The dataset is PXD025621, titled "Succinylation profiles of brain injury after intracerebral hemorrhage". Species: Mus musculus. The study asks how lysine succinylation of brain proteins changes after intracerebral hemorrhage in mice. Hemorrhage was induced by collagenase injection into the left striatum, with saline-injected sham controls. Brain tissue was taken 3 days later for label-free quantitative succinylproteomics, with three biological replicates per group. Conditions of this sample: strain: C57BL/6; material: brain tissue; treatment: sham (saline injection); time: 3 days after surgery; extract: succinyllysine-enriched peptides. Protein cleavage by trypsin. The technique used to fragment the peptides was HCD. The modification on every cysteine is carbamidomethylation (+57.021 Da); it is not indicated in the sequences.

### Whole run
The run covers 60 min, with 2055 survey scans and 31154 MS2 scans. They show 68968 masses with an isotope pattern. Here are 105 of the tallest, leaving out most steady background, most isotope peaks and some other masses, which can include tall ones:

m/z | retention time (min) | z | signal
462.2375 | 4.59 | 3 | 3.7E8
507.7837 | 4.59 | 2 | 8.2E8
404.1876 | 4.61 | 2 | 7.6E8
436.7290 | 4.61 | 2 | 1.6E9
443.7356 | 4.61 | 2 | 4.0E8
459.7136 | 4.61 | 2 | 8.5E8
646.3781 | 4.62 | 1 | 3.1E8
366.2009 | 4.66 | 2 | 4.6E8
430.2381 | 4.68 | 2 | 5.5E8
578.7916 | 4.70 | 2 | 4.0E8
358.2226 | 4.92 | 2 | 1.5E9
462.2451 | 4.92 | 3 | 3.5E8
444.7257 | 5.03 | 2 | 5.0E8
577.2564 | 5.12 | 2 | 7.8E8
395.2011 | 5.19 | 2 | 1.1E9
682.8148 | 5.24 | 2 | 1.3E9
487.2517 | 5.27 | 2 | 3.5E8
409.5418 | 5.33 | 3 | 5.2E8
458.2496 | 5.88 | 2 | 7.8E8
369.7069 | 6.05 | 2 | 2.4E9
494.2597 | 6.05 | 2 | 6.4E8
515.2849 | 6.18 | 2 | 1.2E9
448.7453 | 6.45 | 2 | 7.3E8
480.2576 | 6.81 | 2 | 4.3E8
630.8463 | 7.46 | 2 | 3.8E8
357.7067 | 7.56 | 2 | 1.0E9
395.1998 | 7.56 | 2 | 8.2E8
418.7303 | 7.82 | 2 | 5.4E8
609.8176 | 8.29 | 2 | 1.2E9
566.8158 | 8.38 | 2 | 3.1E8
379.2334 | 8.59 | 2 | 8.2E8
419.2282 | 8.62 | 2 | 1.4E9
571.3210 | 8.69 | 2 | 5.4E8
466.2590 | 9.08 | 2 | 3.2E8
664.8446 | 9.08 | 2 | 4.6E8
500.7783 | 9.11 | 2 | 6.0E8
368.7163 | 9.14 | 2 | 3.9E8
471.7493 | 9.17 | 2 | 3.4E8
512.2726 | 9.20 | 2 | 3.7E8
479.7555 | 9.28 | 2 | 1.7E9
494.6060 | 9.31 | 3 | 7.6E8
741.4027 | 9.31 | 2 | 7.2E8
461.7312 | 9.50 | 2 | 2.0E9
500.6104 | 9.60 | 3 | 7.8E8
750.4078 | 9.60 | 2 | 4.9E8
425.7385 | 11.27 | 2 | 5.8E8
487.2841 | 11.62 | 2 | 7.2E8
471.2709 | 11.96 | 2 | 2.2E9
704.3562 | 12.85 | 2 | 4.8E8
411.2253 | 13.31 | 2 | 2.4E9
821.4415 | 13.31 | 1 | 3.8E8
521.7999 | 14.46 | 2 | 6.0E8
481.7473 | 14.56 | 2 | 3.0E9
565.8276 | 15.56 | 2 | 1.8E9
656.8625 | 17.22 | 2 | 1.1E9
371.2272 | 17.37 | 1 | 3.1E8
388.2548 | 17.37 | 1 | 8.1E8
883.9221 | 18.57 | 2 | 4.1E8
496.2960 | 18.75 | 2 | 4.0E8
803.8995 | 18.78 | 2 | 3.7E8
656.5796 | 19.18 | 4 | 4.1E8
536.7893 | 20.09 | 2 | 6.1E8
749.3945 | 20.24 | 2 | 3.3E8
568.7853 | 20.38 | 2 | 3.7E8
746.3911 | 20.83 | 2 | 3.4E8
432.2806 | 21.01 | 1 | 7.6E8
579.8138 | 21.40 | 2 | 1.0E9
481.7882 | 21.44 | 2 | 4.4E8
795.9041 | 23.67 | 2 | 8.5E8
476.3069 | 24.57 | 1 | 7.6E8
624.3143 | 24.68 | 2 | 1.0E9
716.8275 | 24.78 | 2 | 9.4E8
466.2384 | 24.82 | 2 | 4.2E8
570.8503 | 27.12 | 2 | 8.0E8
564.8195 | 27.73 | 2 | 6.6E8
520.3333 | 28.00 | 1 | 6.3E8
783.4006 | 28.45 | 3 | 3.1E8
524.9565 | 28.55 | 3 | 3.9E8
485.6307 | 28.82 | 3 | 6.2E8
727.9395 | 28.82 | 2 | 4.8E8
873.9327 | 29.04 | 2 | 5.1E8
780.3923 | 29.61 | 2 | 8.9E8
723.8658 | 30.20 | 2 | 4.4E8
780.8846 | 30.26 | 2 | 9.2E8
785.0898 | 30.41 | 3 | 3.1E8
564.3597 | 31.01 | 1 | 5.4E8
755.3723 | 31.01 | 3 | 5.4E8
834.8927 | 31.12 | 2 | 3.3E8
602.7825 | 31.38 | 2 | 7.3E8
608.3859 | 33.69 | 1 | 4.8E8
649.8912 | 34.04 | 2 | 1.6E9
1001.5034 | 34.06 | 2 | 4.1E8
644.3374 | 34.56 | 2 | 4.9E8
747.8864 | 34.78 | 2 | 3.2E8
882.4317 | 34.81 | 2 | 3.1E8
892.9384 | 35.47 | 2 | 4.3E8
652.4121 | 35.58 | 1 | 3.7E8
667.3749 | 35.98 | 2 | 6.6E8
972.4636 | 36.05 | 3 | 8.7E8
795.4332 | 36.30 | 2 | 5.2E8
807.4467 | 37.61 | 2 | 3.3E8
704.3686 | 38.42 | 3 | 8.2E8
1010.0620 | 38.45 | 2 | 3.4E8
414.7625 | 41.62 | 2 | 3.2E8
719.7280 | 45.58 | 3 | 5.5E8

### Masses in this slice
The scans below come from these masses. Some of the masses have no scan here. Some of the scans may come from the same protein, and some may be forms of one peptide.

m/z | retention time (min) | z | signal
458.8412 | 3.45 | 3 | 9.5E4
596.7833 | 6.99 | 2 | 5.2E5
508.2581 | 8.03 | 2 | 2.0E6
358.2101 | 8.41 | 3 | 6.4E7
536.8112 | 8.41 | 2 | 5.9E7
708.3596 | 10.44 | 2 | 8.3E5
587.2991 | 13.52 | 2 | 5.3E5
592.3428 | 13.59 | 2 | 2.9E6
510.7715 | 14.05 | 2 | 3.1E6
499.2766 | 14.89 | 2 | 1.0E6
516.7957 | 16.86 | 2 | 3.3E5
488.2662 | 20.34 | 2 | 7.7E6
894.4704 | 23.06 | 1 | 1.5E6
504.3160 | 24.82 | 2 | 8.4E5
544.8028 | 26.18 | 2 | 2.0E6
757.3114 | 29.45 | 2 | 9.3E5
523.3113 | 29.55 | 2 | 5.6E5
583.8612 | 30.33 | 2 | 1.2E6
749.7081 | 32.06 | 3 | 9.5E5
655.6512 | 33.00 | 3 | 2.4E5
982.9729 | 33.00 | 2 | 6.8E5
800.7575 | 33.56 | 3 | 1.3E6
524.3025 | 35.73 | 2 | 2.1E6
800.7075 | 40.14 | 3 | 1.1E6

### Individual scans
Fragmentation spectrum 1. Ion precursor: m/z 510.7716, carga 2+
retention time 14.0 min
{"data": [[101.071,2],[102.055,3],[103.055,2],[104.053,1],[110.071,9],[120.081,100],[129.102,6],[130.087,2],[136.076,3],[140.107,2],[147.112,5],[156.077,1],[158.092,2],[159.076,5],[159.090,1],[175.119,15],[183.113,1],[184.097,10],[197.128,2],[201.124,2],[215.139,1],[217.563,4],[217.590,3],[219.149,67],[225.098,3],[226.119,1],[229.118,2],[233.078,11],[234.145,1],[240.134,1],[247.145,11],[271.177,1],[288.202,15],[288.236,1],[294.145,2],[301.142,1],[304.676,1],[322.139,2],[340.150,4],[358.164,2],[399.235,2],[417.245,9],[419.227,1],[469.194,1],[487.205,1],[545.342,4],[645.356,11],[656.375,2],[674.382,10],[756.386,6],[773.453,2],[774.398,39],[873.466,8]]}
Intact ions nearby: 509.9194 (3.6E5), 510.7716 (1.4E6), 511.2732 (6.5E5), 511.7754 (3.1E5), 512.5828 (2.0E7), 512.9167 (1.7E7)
Plausible peptides: {"FVEK[Succinyl]EIR": "very high"}
Interpreted peaks:
m/z 175.12: y1
m/z 288.20: y2
m/z 417.25: y3
m/z 645.36: y4
m/z 774.40: y5
m/z 873.47: y6
m/z 247.15: b2
m/z 158.09: y1-NH3
m/z 271.18: y2-NH3
m/z 399.24: y3-H2O
m/z 756.39: y5-H2O
m/z 219.15: a2
m/z 201.12: internal VE-CO
m/z 229.12: internal VE
m/z 340.15: internal EK[Succinyl]-H2O
m/z 358.16: internal EK[Succinyl]
m/z 469.19: internal EK[Succinyl]E-H2O
m/z 487.21: internal EK[Succinyl]E
m/z 102.06: E immonium
m/z 120.08: F immonium

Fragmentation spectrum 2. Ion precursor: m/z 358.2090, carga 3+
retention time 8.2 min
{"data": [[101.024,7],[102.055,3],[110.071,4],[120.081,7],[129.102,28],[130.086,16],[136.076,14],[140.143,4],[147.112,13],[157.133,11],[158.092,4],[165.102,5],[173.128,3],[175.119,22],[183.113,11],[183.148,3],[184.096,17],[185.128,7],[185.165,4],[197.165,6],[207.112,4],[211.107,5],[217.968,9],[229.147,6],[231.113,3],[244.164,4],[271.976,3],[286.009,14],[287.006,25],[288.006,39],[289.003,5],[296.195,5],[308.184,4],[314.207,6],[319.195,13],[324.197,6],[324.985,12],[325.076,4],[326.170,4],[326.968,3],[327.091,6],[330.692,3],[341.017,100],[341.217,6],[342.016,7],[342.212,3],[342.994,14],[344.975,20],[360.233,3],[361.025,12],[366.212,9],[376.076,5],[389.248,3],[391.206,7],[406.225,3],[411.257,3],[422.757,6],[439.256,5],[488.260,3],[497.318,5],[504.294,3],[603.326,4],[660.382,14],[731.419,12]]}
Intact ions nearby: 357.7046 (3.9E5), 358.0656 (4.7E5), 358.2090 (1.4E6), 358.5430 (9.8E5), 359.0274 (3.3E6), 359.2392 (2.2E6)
Plausible peptides: {"K[Succinyl]LAYRPPK": "very high"}
Interpreted peaks:
m/z 147.11: y1
m/z 244.16: y2
m/z 341.22: y3
m/z 497.32: y4
m/z 660.38: y5
m/z 330.69: y5²⁺
m/z 731.42: y6
m/z 366.21: y6²⁺
m/z 422.76: y7²⁺
m/z 129.10: y1-H2O
m/z 130.09: y1-NH3
m/z 406.23: b6-H2O²⁺
m/z 314.21: a2
m/z 136.08: Y immonium

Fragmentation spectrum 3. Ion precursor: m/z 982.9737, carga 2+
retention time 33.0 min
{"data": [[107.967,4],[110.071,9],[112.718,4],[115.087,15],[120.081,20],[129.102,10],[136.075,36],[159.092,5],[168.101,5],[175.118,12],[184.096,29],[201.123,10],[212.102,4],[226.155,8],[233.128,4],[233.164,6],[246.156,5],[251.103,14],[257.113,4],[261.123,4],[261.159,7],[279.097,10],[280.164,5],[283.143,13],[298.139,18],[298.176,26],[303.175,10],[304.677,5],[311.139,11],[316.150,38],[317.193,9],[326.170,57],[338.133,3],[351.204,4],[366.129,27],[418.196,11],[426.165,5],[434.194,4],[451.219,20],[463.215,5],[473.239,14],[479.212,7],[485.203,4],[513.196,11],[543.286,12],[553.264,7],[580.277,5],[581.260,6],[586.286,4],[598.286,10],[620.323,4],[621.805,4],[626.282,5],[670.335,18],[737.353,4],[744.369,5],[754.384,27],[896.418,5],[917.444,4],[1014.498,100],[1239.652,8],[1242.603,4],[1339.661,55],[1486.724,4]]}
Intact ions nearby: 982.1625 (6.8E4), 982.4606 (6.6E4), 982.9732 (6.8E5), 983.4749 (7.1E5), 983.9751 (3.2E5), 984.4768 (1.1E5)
Plausible peptides: {"LSDYFPK[Succinyl]PYPNPEAAR": "very high"}
Interpreted peaks:
m/z 175.12: y1
m/z 246.16: y2
m/z 317.19: y3
m/z 543.29: y5
m/z 754.38: y7
m/z 917.44: y8
m/z 1014.50: y9
m/z 1242.60: y10
m/z 621.81: y10²⁺
m/z 1339.66: y11
m/z 670.34: y11²⁺
m/z 1486.72: y12
m/z 201.12: b2
m/z 316.15: b3
m/z 479.21: b4
m/z 626.28: b5
m/z 737.35: y7-NH3
m/z 298.14: b3-H2O
m/z 451.22: a4
m/z 598.29: a5
m/z 212.10: internal PN
m/z 233.13: internal PY-CO
m/z 251.10: internal DY-CO
m/z 261.12: internal PY
m/z 279.10: internal DY
m/z 283.14: internal YF-CO
m/z 298.18: internal PK[Succinyl]-CO
m/z 311.14: internal YF
m/z 326.17: internal PK[Succinyl]
m/z 366.13: internal SDY
m/z 426.17: internal DYF
m/z 473.24: internal FPK[Succinyl]
m/z 513.20: internal SDYF
m/z 586.29: internal PK[Succinyl]PY
m/z 120.08: F immonium
m/z 136.08: Y immonium

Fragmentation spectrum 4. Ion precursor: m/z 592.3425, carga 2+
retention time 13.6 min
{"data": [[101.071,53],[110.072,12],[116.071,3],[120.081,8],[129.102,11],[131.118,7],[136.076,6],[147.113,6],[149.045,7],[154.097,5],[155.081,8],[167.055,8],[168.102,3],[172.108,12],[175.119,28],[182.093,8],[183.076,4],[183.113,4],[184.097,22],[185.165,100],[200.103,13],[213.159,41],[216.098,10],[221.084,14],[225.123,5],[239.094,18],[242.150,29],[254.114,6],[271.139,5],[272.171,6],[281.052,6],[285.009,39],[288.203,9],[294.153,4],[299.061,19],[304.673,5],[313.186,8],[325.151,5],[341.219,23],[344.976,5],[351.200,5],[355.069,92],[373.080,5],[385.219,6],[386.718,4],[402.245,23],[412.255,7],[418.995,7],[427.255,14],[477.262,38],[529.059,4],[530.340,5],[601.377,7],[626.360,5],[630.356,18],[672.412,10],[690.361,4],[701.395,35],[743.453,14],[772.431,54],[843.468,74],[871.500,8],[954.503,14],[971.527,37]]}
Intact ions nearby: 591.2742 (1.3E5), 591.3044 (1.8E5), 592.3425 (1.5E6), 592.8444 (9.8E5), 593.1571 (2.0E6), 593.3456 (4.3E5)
Plausible peptides: {"VLQAAAK[Succinyl]NIR": "very high"}
Interpreted peaks:
m/z 175.12: y1
m/z 288.20: y2
m/z 402.25: y3
m/z 630.36: y4
m/z 701.40: y5
m/z 351.20: y5²⁺
m/z 772.43: y6
m/z 386.72: y6²⁺
m/z 843.47: y7
m/z 971.53: y8
m/z 213.16: b2
m/z 341.22: b3
m/z 412.26: b4
m/z 385.22: y3-NH3
m/z 954.50: y8-NH3
m/z 185.17: a2
m/z 172.11: internal QA-CO
m/z 200.10: internal QA
m/z 242.15: internal LQ
m/z 271.14: internal QAA
m/z 313.19: internal LQA
m/z 101.07: Q immonium

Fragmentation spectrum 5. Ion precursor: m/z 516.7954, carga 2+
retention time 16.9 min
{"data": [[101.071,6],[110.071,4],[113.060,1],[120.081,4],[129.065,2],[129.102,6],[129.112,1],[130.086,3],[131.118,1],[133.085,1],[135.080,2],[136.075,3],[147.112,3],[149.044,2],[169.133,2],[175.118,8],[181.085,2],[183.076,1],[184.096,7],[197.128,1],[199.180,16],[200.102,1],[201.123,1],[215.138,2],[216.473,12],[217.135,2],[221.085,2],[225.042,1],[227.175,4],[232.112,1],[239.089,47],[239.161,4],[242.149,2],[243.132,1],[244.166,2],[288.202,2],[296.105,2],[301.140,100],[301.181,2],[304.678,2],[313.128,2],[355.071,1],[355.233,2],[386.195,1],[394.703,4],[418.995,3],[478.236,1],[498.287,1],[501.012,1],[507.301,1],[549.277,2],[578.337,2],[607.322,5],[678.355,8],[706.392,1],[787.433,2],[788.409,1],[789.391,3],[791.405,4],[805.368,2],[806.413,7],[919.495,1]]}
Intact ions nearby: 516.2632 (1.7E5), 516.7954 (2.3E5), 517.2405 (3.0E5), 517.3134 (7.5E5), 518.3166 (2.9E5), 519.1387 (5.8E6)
Plausible peptides: {"ILQAGFK[Succinyl]R": "very high"}
Interpreted peaks:
m/z 175.12: y1
m/z 607.32: y4
m/z 678.36: y5
m/z 806.41: y6
m/z 919.50: y7
m/z 227.18: b2
m/z 355.23: b3
m/z 789.39: y6-NH3
m/z 199.18: a2
m/z 101.07: Q immonium
m/z 120.08: F immonium
m/z 129.11: R immonium

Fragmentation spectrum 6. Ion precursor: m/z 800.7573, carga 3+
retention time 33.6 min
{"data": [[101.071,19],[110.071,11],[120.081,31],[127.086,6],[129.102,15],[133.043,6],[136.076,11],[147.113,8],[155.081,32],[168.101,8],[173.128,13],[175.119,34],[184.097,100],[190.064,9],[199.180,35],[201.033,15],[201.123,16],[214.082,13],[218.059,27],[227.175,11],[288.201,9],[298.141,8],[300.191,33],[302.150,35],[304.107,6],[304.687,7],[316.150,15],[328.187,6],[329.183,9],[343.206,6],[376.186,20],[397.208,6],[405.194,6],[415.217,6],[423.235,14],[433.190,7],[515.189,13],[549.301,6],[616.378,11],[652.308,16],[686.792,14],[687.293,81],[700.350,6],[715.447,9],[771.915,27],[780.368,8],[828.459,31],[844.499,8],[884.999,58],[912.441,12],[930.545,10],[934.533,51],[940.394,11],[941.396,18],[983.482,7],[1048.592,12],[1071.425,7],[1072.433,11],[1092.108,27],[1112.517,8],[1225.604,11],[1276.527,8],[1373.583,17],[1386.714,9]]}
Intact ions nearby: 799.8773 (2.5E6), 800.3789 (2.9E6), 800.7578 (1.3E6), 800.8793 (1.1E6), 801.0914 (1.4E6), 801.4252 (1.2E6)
Plausible peptides: {"GCSK[Succinyl]VLLRPQTSEEVSQILR": "very high"}
Interpreted peaks:
m/z 175.12: y1
m/z 288.20: y2
m/z 616.38: y5
m/z 715.45: y6
m/z 1386.71: y12
m/z 771.92: y13²⁺
m/z 828.46: y14²⁺
m/z 885.00: y15²⁺
m/z 934.53: y16²⁺
m/z 1048.59: y17²⁺
m/z 1092.11: y18²⁺
m/z 218.06: b2
m/z 515.19: b4-H2O
m/z 190.06: a2
m/z 298.14: internal EVS-H2O
m/z 316.15: internal EVS
m/z 329.18: internal SQI
m/z 397.21: internal SK[Succinyl]V-H2O
m/z 415.22: internal SK[Succinyl]V
m/z 101.07: Q immonium
m/z 133.04: C(cam) immonium
Another precursor seems to contribute: IIPGFMCQGGDFTR/2 at m/z 799.88, with b2 227.18, y3 423.24, y6 652.31, y7 780.37, y8 940.39

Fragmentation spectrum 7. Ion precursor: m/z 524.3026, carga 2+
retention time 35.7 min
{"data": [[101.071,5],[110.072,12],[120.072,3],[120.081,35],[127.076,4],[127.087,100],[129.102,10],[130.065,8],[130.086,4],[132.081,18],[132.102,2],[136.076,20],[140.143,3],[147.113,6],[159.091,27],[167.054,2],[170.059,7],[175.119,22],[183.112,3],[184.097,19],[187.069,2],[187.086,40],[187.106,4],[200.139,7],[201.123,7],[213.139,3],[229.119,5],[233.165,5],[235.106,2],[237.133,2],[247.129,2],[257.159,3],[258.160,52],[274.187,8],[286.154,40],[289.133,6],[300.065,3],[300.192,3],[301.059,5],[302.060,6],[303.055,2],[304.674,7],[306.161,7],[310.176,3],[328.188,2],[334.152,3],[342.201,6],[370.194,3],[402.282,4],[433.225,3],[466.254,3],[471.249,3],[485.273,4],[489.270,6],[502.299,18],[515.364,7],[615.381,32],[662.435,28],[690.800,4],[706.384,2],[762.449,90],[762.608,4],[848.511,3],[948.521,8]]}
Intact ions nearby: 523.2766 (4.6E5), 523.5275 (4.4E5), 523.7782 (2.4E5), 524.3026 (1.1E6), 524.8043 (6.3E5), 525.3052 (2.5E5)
Plausible peptides: {"VWFIK[Succinyl]VR": "very high"}
Interpreted peaks:
m/z 175.12: y1
m/z 274.19: y2
m/z 502.30: y3
m/z 615.38: y4
m/z 762.45: y5
m/z 948.52: y6
m/z 286.15: b2
m/z 433.23: b3
m/z 257.16: y2-NH3
m/z 485.27: y3-NH3
m/z 466.25: y6-NH3²⁺
m/z 258.16: a2
m/z 300.19: internal K[Succinyl]V-CO
m/z 306.16: internal WF-CO
m/z 328.19: internal K[Succinyl]V
m/z 334.15: internal WF
m/z 342.20: internal IK[Succinyl]
m/z 489.27: internal FIK[Succinyl]
m/z 120.08: F immonium
m/z 159.09: W immonium

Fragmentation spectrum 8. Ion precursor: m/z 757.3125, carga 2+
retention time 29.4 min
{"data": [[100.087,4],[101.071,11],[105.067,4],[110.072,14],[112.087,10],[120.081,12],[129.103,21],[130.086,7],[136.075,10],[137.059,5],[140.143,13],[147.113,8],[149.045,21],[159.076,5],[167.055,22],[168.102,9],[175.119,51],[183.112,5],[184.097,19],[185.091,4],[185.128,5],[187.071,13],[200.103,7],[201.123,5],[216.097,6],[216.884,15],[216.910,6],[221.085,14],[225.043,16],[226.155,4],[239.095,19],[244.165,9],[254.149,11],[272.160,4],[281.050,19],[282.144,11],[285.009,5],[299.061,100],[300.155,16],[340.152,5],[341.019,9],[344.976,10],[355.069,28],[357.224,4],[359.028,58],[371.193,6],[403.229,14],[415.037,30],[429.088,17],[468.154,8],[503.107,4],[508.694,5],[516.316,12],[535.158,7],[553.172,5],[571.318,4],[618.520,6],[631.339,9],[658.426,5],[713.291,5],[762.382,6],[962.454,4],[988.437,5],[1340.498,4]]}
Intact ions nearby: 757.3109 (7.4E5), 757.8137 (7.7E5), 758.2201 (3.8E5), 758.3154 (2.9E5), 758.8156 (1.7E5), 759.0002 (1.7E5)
Plausible peptides: no peptide assigned

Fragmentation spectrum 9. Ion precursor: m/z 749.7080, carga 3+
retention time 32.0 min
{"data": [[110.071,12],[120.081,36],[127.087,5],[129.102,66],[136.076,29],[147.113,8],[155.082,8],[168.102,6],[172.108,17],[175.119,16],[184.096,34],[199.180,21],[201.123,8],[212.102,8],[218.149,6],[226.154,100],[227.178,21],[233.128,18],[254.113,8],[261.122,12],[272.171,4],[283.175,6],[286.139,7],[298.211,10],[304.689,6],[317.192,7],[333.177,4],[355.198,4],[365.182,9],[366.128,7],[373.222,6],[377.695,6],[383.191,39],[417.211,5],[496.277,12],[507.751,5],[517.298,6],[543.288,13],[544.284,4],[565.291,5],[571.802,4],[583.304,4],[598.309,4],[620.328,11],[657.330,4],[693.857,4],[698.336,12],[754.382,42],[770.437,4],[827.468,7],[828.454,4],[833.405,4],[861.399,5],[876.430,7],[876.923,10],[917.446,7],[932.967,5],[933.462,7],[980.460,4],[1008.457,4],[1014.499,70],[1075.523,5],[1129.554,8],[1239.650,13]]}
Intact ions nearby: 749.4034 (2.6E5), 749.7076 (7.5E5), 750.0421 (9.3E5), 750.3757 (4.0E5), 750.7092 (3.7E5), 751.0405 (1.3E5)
Compared with scan 3, the neutral mass is about 282.17 Da heavier. Shared peaks include scan 3's y1, y3, y5, y7, y8 and y9.
Plausible peptides: {"PGK[Succinyl]LSDYFPKPYPNPEAAR": "high"}
Interpreted peaks:
m/z 175.12: y1
m/z 317.19: y3
m/z 543.29: y5
m/z 657.33: y6
m/z 754.38: y7
m/z 377.70: y7²⁺
m/z 917.45: y8
m/z 1014.50: y9
m/z 507.75: y9²⁺
m/z 571.80: y10²⁺
m/z 1239.65: y11
m/z 620.33: y11²⁺
m/z 693.86: y12²⁺
m/z 876.43: y15²⁺
m/z 932.97: y16²⁺
m/z 1075.52: y18²⁺
m/z 155.08: b2
m/z 383.19: b3
m/z 496.28: b4
m/z 583.30: b5
m/z 698.34: b6
m/z 861.40: b7
m/z 1008.46: b8
m/z 365.18: b3-H2O
m/z 565.29: b5-H2O
m/z 127.09: a2
m/z 355.20: a3
m/z 833.41: a7
m/z 201.12: internal LS
m/z 212.10: internal PN
m/z 226.15: internal PK
m/z 233.13: internal PY-CO
m/z 261.12: internal PY
m/z 286.14: internal GK[Succinyl]
m/z 366.13: internal SDY
m/z 373.22: internal FPK
m/z 120.08: F immonium
m/z 136.08: Y immonium
m/z 933.46: y16²⁺ 13C

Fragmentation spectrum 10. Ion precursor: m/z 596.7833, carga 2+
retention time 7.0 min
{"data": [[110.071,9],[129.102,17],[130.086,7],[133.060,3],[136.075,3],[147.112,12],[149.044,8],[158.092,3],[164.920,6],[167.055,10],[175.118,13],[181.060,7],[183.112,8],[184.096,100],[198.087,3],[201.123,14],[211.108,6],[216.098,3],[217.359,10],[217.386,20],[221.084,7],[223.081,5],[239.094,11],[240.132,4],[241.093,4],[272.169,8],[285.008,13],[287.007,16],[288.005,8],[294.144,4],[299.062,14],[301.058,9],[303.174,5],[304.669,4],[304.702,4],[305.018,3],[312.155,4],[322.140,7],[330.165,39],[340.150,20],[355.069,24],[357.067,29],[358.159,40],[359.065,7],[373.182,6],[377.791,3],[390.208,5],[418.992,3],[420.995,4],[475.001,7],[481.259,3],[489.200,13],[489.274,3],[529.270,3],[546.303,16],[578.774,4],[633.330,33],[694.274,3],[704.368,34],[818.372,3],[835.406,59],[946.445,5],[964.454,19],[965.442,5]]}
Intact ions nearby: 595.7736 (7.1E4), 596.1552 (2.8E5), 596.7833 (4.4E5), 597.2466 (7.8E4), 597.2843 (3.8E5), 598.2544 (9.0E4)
Plausible peptides: {"K[Succinyl]EMASGVNTR": "very high"}
Interpreted peaks:
m/z 175.12: y1
m/z 390.21: y3
m/z 489.27: y4
m/z 546.30: y5
m/z 633.33: y6
m/z 704.37: y7
m/z 835.41: y8
m/z 964.45: y9
m/z 358.16: b2
m/z 489.20: b3
m/z 158.09: y1-NH3
m/z 373.18: y3-NH3
m/z 529.27: y5-NH3
m/z 818.37: y8-NH3
m/z 946.45: y9-H2O
m/z 340.15: b2-H2O
m/z 201.12: a1
m/z 330.17: a2
m/z 198.09: internal NT-H2O
m/z 216.10: internal NT

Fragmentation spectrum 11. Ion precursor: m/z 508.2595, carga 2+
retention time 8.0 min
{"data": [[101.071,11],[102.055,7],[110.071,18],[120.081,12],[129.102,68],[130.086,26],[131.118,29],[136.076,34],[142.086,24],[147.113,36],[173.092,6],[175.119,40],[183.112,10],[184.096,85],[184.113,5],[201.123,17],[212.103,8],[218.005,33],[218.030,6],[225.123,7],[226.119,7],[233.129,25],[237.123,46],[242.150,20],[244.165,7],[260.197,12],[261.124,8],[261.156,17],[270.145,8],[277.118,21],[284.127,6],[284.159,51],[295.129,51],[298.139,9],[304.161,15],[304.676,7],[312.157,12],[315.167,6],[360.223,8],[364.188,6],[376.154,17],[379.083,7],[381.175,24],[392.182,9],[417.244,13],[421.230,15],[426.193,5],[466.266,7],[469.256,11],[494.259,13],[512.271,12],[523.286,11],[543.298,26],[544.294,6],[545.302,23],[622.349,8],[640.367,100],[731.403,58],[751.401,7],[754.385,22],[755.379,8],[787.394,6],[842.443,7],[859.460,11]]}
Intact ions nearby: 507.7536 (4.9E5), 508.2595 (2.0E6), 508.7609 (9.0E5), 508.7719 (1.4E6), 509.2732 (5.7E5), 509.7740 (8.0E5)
Plausible peptides: unknown

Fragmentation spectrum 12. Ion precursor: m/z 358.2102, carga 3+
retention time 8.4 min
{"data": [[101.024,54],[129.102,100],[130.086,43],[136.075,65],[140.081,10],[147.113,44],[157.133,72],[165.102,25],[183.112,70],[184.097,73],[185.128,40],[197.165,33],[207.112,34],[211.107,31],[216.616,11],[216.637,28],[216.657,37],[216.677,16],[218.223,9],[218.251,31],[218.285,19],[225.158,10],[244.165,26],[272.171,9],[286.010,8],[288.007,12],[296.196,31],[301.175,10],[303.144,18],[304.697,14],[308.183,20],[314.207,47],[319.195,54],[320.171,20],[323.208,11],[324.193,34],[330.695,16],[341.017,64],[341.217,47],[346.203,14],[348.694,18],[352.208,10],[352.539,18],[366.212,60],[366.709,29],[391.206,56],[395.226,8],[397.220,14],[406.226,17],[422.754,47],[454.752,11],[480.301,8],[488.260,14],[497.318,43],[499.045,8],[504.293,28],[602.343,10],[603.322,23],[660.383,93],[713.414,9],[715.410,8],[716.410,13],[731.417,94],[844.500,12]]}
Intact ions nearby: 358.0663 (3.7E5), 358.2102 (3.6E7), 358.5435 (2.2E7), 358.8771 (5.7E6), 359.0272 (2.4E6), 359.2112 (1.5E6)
The same precursor as scan 2 and at about the same time. The peaks in common include scan 2's y2, y3, y4, y5, y5²⁺, y6, y6²⁺ and y7²⁺.
Plausible peptides: {"K[Succinyl]LAYRPPK": "very high"}
Interpreted peaks:
m/z 147.11: y1
m/z 244.17: y2
m/z 341.22: y3
m/z 497.32: y4
m/z 660.38: y5
m/z 330.70: y5²⁺
m/z 731.42: y6
m/z 366.21: y6²⁺
m/z 844.50: y7
m/z 422.75: y7²⁺
m/z 366.71: b5²⁺
m/z 129.10: y1-H2O
m/z 130.09: y1-NH3
m/z 323.21: y3-H2O
m/z 324.19: b2-H2O
m/z 395.23: b3-H2O
m/z 406.23: b6-H2O²⁺
m/z 454.75: b7-H2O²⁺
m/z 314.21: a2
m/z 352.21: precursor-H2O³⁺
m/z 391.21: internal AYR
m/z 488.26: internal AYRP
m/z 504.29: internal LAYR
m/z 136.08: Y immonium

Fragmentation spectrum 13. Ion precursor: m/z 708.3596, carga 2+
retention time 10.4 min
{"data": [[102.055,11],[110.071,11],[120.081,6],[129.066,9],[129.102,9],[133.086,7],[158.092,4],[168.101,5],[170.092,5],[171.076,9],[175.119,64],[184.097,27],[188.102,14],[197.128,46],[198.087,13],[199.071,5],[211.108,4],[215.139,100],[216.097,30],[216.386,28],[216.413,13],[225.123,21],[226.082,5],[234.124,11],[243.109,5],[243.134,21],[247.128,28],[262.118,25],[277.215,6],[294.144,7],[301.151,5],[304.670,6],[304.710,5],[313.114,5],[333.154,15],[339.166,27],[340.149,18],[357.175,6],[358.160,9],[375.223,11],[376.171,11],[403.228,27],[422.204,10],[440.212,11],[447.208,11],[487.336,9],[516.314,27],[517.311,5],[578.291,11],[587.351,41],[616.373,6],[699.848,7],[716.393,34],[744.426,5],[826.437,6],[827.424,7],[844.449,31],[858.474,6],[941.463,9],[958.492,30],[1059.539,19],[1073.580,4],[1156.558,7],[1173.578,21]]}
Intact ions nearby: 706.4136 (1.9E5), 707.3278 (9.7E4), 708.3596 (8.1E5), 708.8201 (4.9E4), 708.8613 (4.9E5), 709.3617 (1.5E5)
Plausible peptides: {"EINTNQEALK[Succinyl]R": "very high"}
Interpreted peaks:
m/z 175.12: y1
m/z 403.23: y2
m/z 516.31: y3
m/z 587.35: y4
m/z 716.39: y5
m/z 844.45: y6
m/z 958.49: y7
m/z 1059.54: y8
m/z 1173.58: y9
m/z 243.13: b2
m/z 357.18: b3
m/z 158.09: y1-NH3
m/z 826.44: y6-H2O
m/z 827.42: y6-NH3
m/z 941.46: y7-NH3
m/z 1156.56: y9-NH3
m/z 578.29: y9-H2O²⁺
m/z 225.12: b2-H2O
m/z 339.17: b3-H2O
m/z 340.15: b3-NH3
m/z 440.21: b4-H2O
m/z 102.06: a1
m/z 215.14: a2
m/z 699.85: precursor-NH3²⁺
m/z 188.10: internal NT-CO
m/z 198.09: internal NT-H2O
m/z 216.10: internal NT
m/z 243.11: internal NQ

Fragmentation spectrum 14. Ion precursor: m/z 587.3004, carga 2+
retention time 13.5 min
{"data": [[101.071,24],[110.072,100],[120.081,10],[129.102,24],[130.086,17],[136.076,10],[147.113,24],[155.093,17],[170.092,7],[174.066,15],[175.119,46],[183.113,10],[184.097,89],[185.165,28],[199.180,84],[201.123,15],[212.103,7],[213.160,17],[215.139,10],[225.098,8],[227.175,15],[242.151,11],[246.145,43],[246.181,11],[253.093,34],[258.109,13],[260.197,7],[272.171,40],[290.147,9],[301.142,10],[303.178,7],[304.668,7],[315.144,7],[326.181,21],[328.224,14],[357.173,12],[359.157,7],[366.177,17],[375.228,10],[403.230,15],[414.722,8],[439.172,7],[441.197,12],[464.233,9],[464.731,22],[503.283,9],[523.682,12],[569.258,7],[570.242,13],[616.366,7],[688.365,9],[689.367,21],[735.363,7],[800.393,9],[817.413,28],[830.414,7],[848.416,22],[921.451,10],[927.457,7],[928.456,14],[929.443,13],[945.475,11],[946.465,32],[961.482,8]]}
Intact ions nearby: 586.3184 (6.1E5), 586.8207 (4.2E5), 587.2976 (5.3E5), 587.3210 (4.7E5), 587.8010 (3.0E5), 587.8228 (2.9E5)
Plausible peptides: no peptide assigned

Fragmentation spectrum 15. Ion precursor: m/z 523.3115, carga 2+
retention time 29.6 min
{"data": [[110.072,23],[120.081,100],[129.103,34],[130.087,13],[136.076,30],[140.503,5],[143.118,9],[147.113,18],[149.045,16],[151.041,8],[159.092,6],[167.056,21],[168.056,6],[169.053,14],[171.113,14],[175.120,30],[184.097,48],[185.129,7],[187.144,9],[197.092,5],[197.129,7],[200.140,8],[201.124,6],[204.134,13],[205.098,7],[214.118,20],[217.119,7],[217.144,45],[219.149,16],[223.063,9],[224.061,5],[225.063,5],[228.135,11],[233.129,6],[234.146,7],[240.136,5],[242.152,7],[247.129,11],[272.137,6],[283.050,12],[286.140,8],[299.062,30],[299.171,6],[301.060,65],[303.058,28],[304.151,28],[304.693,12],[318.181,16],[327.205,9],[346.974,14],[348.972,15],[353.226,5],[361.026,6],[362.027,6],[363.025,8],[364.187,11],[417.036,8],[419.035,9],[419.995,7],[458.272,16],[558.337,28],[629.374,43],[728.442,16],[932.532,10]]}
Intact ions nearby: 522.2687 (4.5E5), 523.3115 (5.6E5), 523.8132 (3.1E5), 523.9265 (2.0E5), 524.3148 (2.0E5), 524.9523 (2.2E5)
Plausible peptides: {"LGFVAGVINR": "high"}
Interpreted peaks:
m/z 175.12: y1
m/z 558.34: y5
m/z 629.37: y6
m/z 728.44: y7
m/z 932.53: y9
m/z 171.11: b2
m/z 318.18: b3
m/z 272.14: y2-NH3
m/z 143.12: a2
m/z 228.14: internal VAG
m/z 327.21: internal VIN
m/z 120.08: F immonium

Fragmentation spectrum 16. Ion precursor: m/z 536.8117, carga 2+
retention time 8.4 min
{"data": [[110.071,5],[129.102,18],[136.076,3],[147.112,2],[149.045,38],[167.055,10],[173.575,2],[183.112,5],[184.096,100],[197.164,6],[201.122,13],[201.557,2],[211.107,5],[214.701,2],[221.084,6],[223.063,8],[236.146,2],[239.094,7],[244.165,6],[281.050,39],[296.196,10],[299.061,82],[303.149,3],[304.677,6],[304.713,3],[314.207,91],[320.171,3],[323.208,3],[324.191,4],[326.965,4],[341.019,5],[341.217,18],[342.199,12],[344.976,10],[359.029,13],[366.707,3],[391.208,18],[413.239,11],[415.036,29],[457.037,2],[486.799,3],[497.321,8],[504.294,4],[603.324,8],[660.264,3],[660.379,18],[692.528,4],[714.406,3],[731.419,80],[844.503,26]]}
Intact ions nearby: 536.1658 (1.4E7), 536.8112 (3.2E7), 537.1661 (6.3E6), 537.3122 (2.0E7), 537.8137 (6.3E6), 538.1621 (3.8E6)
The same neutral mass as scan 12, at another charge and at about the same time. Shared peaks include that scan's b5²⁺, y1, y2, y3, y4, y5, y6 and y7.
Plausible peptides: {"K[Succinyl]LAYRPPK": "very high"}
Interpreted peaks:
m/z 147.11: y1
m/z 244.17: y2
m/z 341.22: y3
m/z 497.32: y4
m/z 660.38: y5
m/z 731.42: y6
m/z 844.50: y7
m/z 342.20: b2
m/z 413.24: b3
m/z 366.71: b5²⁺
m/z 129.10: y1-H2O
m/z 323.21: y3-H2O
m/z 324.19: b2-H2O
m/z 714.41: b5-H2O
m/z 201.12: a1
m/z 314.21: a2
m/z 391.21: internal AYR
m/z 504.29: internal LAYR
m/z 136.08: Y immonium

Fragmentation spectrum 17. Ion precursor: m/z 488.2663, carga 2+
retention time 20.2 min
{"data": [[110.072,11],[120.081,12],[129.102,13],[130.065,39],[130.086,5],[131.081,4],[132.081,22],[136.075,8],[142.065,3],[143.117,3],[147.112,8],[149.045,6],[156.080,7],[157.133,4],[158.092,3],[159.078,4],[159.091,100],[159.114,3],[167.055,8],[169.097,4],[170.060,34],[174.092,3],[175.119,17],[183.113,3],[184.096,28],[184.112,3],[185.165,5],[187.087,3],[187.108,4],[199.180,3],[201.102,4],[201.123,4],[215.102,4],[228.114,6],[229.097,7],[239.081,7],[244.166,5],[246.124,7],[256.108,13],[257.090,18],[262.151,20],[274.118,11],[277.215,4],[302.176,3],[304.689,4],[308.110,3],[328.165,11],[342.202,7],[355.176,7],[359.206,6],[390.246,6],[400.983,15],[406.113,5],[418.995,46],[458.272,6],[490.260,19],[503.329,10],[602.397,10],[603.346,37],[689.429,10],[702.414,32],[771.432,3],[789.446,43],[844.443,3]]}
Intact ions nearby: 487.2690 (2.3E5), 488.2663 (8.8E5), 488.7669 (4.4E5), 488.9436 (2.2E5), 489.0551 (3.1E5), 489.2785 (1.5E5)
Plausible peptides: {"WSVLK[Succinyl]SR": "very high"}
Interpreted peaks:
m/z 175.12: y1
m/z 262.15: y2
m/z 490.26: y3
m/z 603.35: y4
m/z 302.18: y4²⁺
m/z 702.41: y5
m/z 789.45: y6
m/z 274.12: b2
m/z 158.09: y1-NH3
m/z 771.43: y6-H2O
m/z 256.11: b2-H2O
m/z 355.18: b3-H2O
m/z 246.12: a2
m/z 159.11: internal SV-CO
m/z 169.10: internal SV-H2O
m/z 187.11: internal SV
m/z 342.20: internal LK[Succinyl]
m/z 159.09: W immonium

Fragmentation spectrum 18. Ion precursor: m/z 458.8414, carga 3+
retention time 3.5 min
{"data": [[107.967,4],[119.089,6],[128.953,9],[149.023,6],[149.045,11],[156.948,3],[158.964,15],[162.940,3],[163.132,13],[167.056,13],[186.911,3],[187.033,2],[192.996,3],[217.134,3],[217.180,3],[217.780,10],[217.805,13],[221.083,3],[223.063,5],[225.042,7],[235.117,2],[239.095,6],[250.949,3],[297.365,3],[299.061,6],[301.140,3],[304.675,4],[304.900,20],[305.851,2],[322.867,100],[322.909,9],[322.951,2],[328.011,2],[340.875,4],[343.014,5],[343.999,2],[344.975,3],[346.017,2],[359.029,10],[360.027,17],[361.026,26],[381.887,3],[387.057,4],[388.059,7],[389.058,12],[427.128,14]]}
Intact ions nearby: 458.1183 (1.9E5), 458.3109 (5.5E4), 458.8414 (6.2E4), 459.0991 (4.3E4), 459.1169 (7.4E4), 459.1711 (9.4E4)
Plausible peptides: unassigned

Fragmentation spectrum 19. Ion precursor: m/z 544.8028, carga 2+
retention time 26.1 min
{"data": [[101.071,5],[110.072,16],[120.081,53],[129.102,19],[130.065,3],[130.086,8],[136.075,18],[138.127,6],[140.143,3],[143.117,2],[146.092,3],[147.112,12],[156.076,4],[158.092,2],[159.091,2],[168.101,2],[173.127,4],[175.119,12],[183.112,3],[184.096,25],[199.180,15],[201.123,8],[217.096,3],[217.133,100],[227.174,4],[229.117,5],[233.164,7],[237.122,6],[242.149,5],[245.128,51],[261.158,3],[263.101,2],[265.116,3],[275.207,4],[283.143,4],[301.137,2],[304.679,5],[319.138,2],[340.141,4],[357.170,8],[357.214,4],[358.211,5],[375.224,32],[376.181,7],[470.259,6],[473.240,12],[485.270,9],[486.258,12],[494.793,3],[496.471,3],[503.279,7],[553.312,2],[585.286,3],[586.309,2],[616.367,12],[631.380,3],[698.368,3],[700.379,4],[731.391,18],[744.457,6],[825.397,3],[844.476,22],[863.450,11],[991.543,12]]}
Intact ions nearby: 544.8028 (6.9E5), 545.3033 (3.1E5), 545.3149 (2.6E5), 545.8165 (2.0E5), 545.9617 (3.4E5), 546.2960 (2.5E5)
Plausible peptides: {"PFLDIQK[Succinyl]K": "very high"}
Interpreted peaks:
m/z 147.11: y1
m/z 375.22: y2
m/z 503.28: y3
m/z 616.37: y4
m/z 731.39: y5
m/z 844.48: y6
m/z 991.54: y7
m/z 245.13: b2
m/z 358.21: b3
m/z 473.24: b4
m/z 129.10: y1-H2O
m/z 130.09: y1-NH3
m/z 357.21: y2-H2O
m/z 485.27: y3-H2O
m/z 486.26: y3-NH3
m/z 217.13: a2
m/z 201.12: internal LD-CO
m/z 229.12: internal LD
m/z 233.16: internal FL-CO
m/z 242.15: internal IQ
m/z 261.16: internal FL
m/z 470.26: internal IQK[Succinyl]
m/z 585.29: internal DIQK[Succinyl]
m/z 101.07: Q immonium
m/z 120.08: F immonium

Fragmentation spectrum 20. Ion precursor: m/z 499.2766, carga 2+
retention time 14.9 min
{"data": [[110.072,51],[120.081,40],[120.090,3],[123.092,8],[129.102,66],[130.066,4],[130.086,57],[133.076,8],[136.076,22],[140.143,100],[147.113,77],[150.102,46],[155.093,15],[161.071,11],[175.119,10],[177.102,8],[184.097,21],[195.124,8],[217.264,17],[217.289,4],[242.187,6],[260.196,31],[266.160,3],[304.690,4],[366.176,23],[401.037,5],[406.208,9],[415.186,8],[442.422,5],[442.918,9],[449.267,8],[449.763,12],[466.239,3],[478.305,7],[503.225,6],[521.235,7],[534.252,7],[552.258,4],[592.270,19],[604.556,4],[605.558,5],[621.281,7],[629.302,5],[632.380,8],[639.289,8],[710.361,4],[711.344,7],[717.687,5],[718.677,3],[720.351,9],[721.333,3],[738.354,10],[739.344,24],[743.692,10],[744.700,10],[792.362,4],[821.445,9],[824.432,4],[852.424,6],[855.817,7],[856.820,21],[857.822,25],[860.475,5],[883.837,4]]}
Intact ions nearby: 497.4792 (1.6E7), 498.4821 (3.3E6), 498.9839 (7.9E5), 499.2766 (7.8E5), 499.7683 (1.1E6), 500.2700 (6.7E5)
Plausible peptides: {"HK[Succinyl]WSVLK": "very high"}
Interpreted peaks:
m/z 147.11: y1
m/z 260.20: y2
m/z 632.38: y5
m/z 860.48: y6
m/z 366.18: b2
m/z 552.26: b3
m/z 639.29: b4
m/z 738.35: b5
m/z 129.10: y1-H2O
m/z 130.09: y1-NH3
m/z 242.19: y2-H2O
m/z 534.25: b3-H2O
m/z 621.28: b4-H2O
m/z 720.35: b5-H2O
m/z 721.33: b5-NH3
m/z 710.36: a5
m/z 110.07: H immonium

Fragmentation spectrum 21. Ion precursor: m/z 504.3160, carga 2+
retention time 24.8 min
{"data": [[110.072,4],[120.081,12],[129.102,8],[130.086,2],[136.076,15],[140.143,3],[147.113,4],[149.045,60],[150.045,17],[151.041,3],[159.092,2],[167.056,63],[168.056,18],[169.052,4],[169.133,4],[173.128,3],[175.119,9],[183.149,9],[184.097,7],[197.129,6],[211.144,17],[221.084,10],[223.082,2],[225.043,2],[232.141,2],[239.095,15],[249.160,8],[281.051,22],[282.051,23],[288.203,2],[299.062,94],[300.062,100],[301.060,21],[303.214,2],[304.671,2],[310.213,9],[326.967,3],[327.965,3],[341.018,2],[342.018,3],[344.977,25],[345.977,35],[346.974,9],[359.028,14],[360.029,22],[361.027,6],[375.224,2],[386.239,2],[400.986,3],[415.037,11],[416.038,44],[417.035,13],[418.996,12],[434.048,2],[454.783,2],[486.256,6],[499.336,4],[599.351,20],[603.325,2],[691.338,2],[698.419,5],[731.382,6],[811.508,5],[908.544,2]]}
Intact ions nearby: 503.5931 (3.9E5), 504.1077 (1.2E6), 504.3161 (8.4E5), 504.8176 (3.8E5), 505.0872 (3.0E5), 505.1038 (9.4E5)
Plausible peptides: {"VPLVPK[Succinyl]VR": "high"}
Interpreted peaks:
m/z 175.12: y1
m/z 599.35: y4
m/z 698.42: y5
m/z 811.51: y6
m/z 454.78: y7²⁺
m/z 197.13: b2
m/z 310.21: b3
m/z 169.13: a2

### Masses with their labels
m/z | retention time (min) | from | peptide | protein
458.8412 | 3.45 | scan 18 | not assigned | -
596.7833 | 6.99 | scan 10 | K[Succinyl]EMASGVNTR | Atp6v0a1
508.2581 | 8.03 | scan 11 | not assigned | -
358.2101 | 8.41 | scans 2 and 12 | K[Succinyl]LAYRPPK | Cyc1
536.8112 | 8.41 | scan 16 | K[Succinyl]LAYRPPK | Cyc1
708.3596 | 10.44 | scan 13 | EINTNQEALK[Succinyl]R | Atp6v0a1
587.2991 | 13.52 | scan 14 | not assigned | -
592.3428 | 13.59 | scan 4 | VLQAAAK[Succinyl]NIR | Atp6v0a1
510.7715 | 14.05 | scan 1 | FVEK[Succinyl]EIR | Atp6v0a1
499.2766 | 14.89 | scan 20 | HK[Succinyl]WSVLK | Cyc1
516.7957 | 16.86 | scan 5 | ILQAGFK[Succinyl]R | Mapre1
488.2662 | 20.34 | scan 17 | WSVLK[Succinyl]SR | Cyc1
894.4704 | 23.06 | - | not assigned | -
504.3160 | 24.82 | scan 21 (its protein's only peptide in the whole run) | VPLVPK[Succinyl]VR | Mrpl16 (rests on one peptide)
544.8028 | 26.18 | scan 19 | PFLDIQK[Succinyl]K | Ndufs5
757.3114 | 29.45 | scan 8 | not assigned | -
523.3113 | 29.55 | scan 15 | LGFVAGVINR | Atp6v0a1
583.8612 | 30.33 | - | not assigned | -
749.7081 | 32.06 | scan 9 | PGK[Succinyl]LSDYFPKPYPNPEAAR | Cyc1
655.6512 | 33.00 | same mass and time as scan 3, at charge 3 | LSDYFPK[Succinyl]PYPNPEAAR | Cyc1
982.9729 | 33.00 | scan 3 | LSDYFPK[Succinyl]PYPNPEAAR | Cyc1
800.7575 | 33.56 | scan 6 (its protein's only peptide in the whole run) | GCSK[Succinyl]VLLRPQTSEEVSQILR | D2hgdh (rests on one peptide)
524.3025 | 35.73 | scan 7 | VWFIK[Succinyl]VR | Atp6v0a1
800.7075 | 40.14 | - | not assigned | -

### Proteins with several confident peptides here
- Scans 1, 4, 7, 10, 13 and 15: 6 peptides of V-type proton ATPase 116 kDa subunit a 1 (Atp6v0a1, Q9Z1G4). These scans cover residues 67-73, 110-120, 175-184, 262-271 and 289-305 of its 839 residues.
- Scans 2, 3, 9, 12, 16, 17 and 20: 5 peptides of Cytochrome c1, heme protein, mitochondrial (Cyc1, Q9D0M3). These scans cover residues 168-186 and 309-325 of its 325 residues.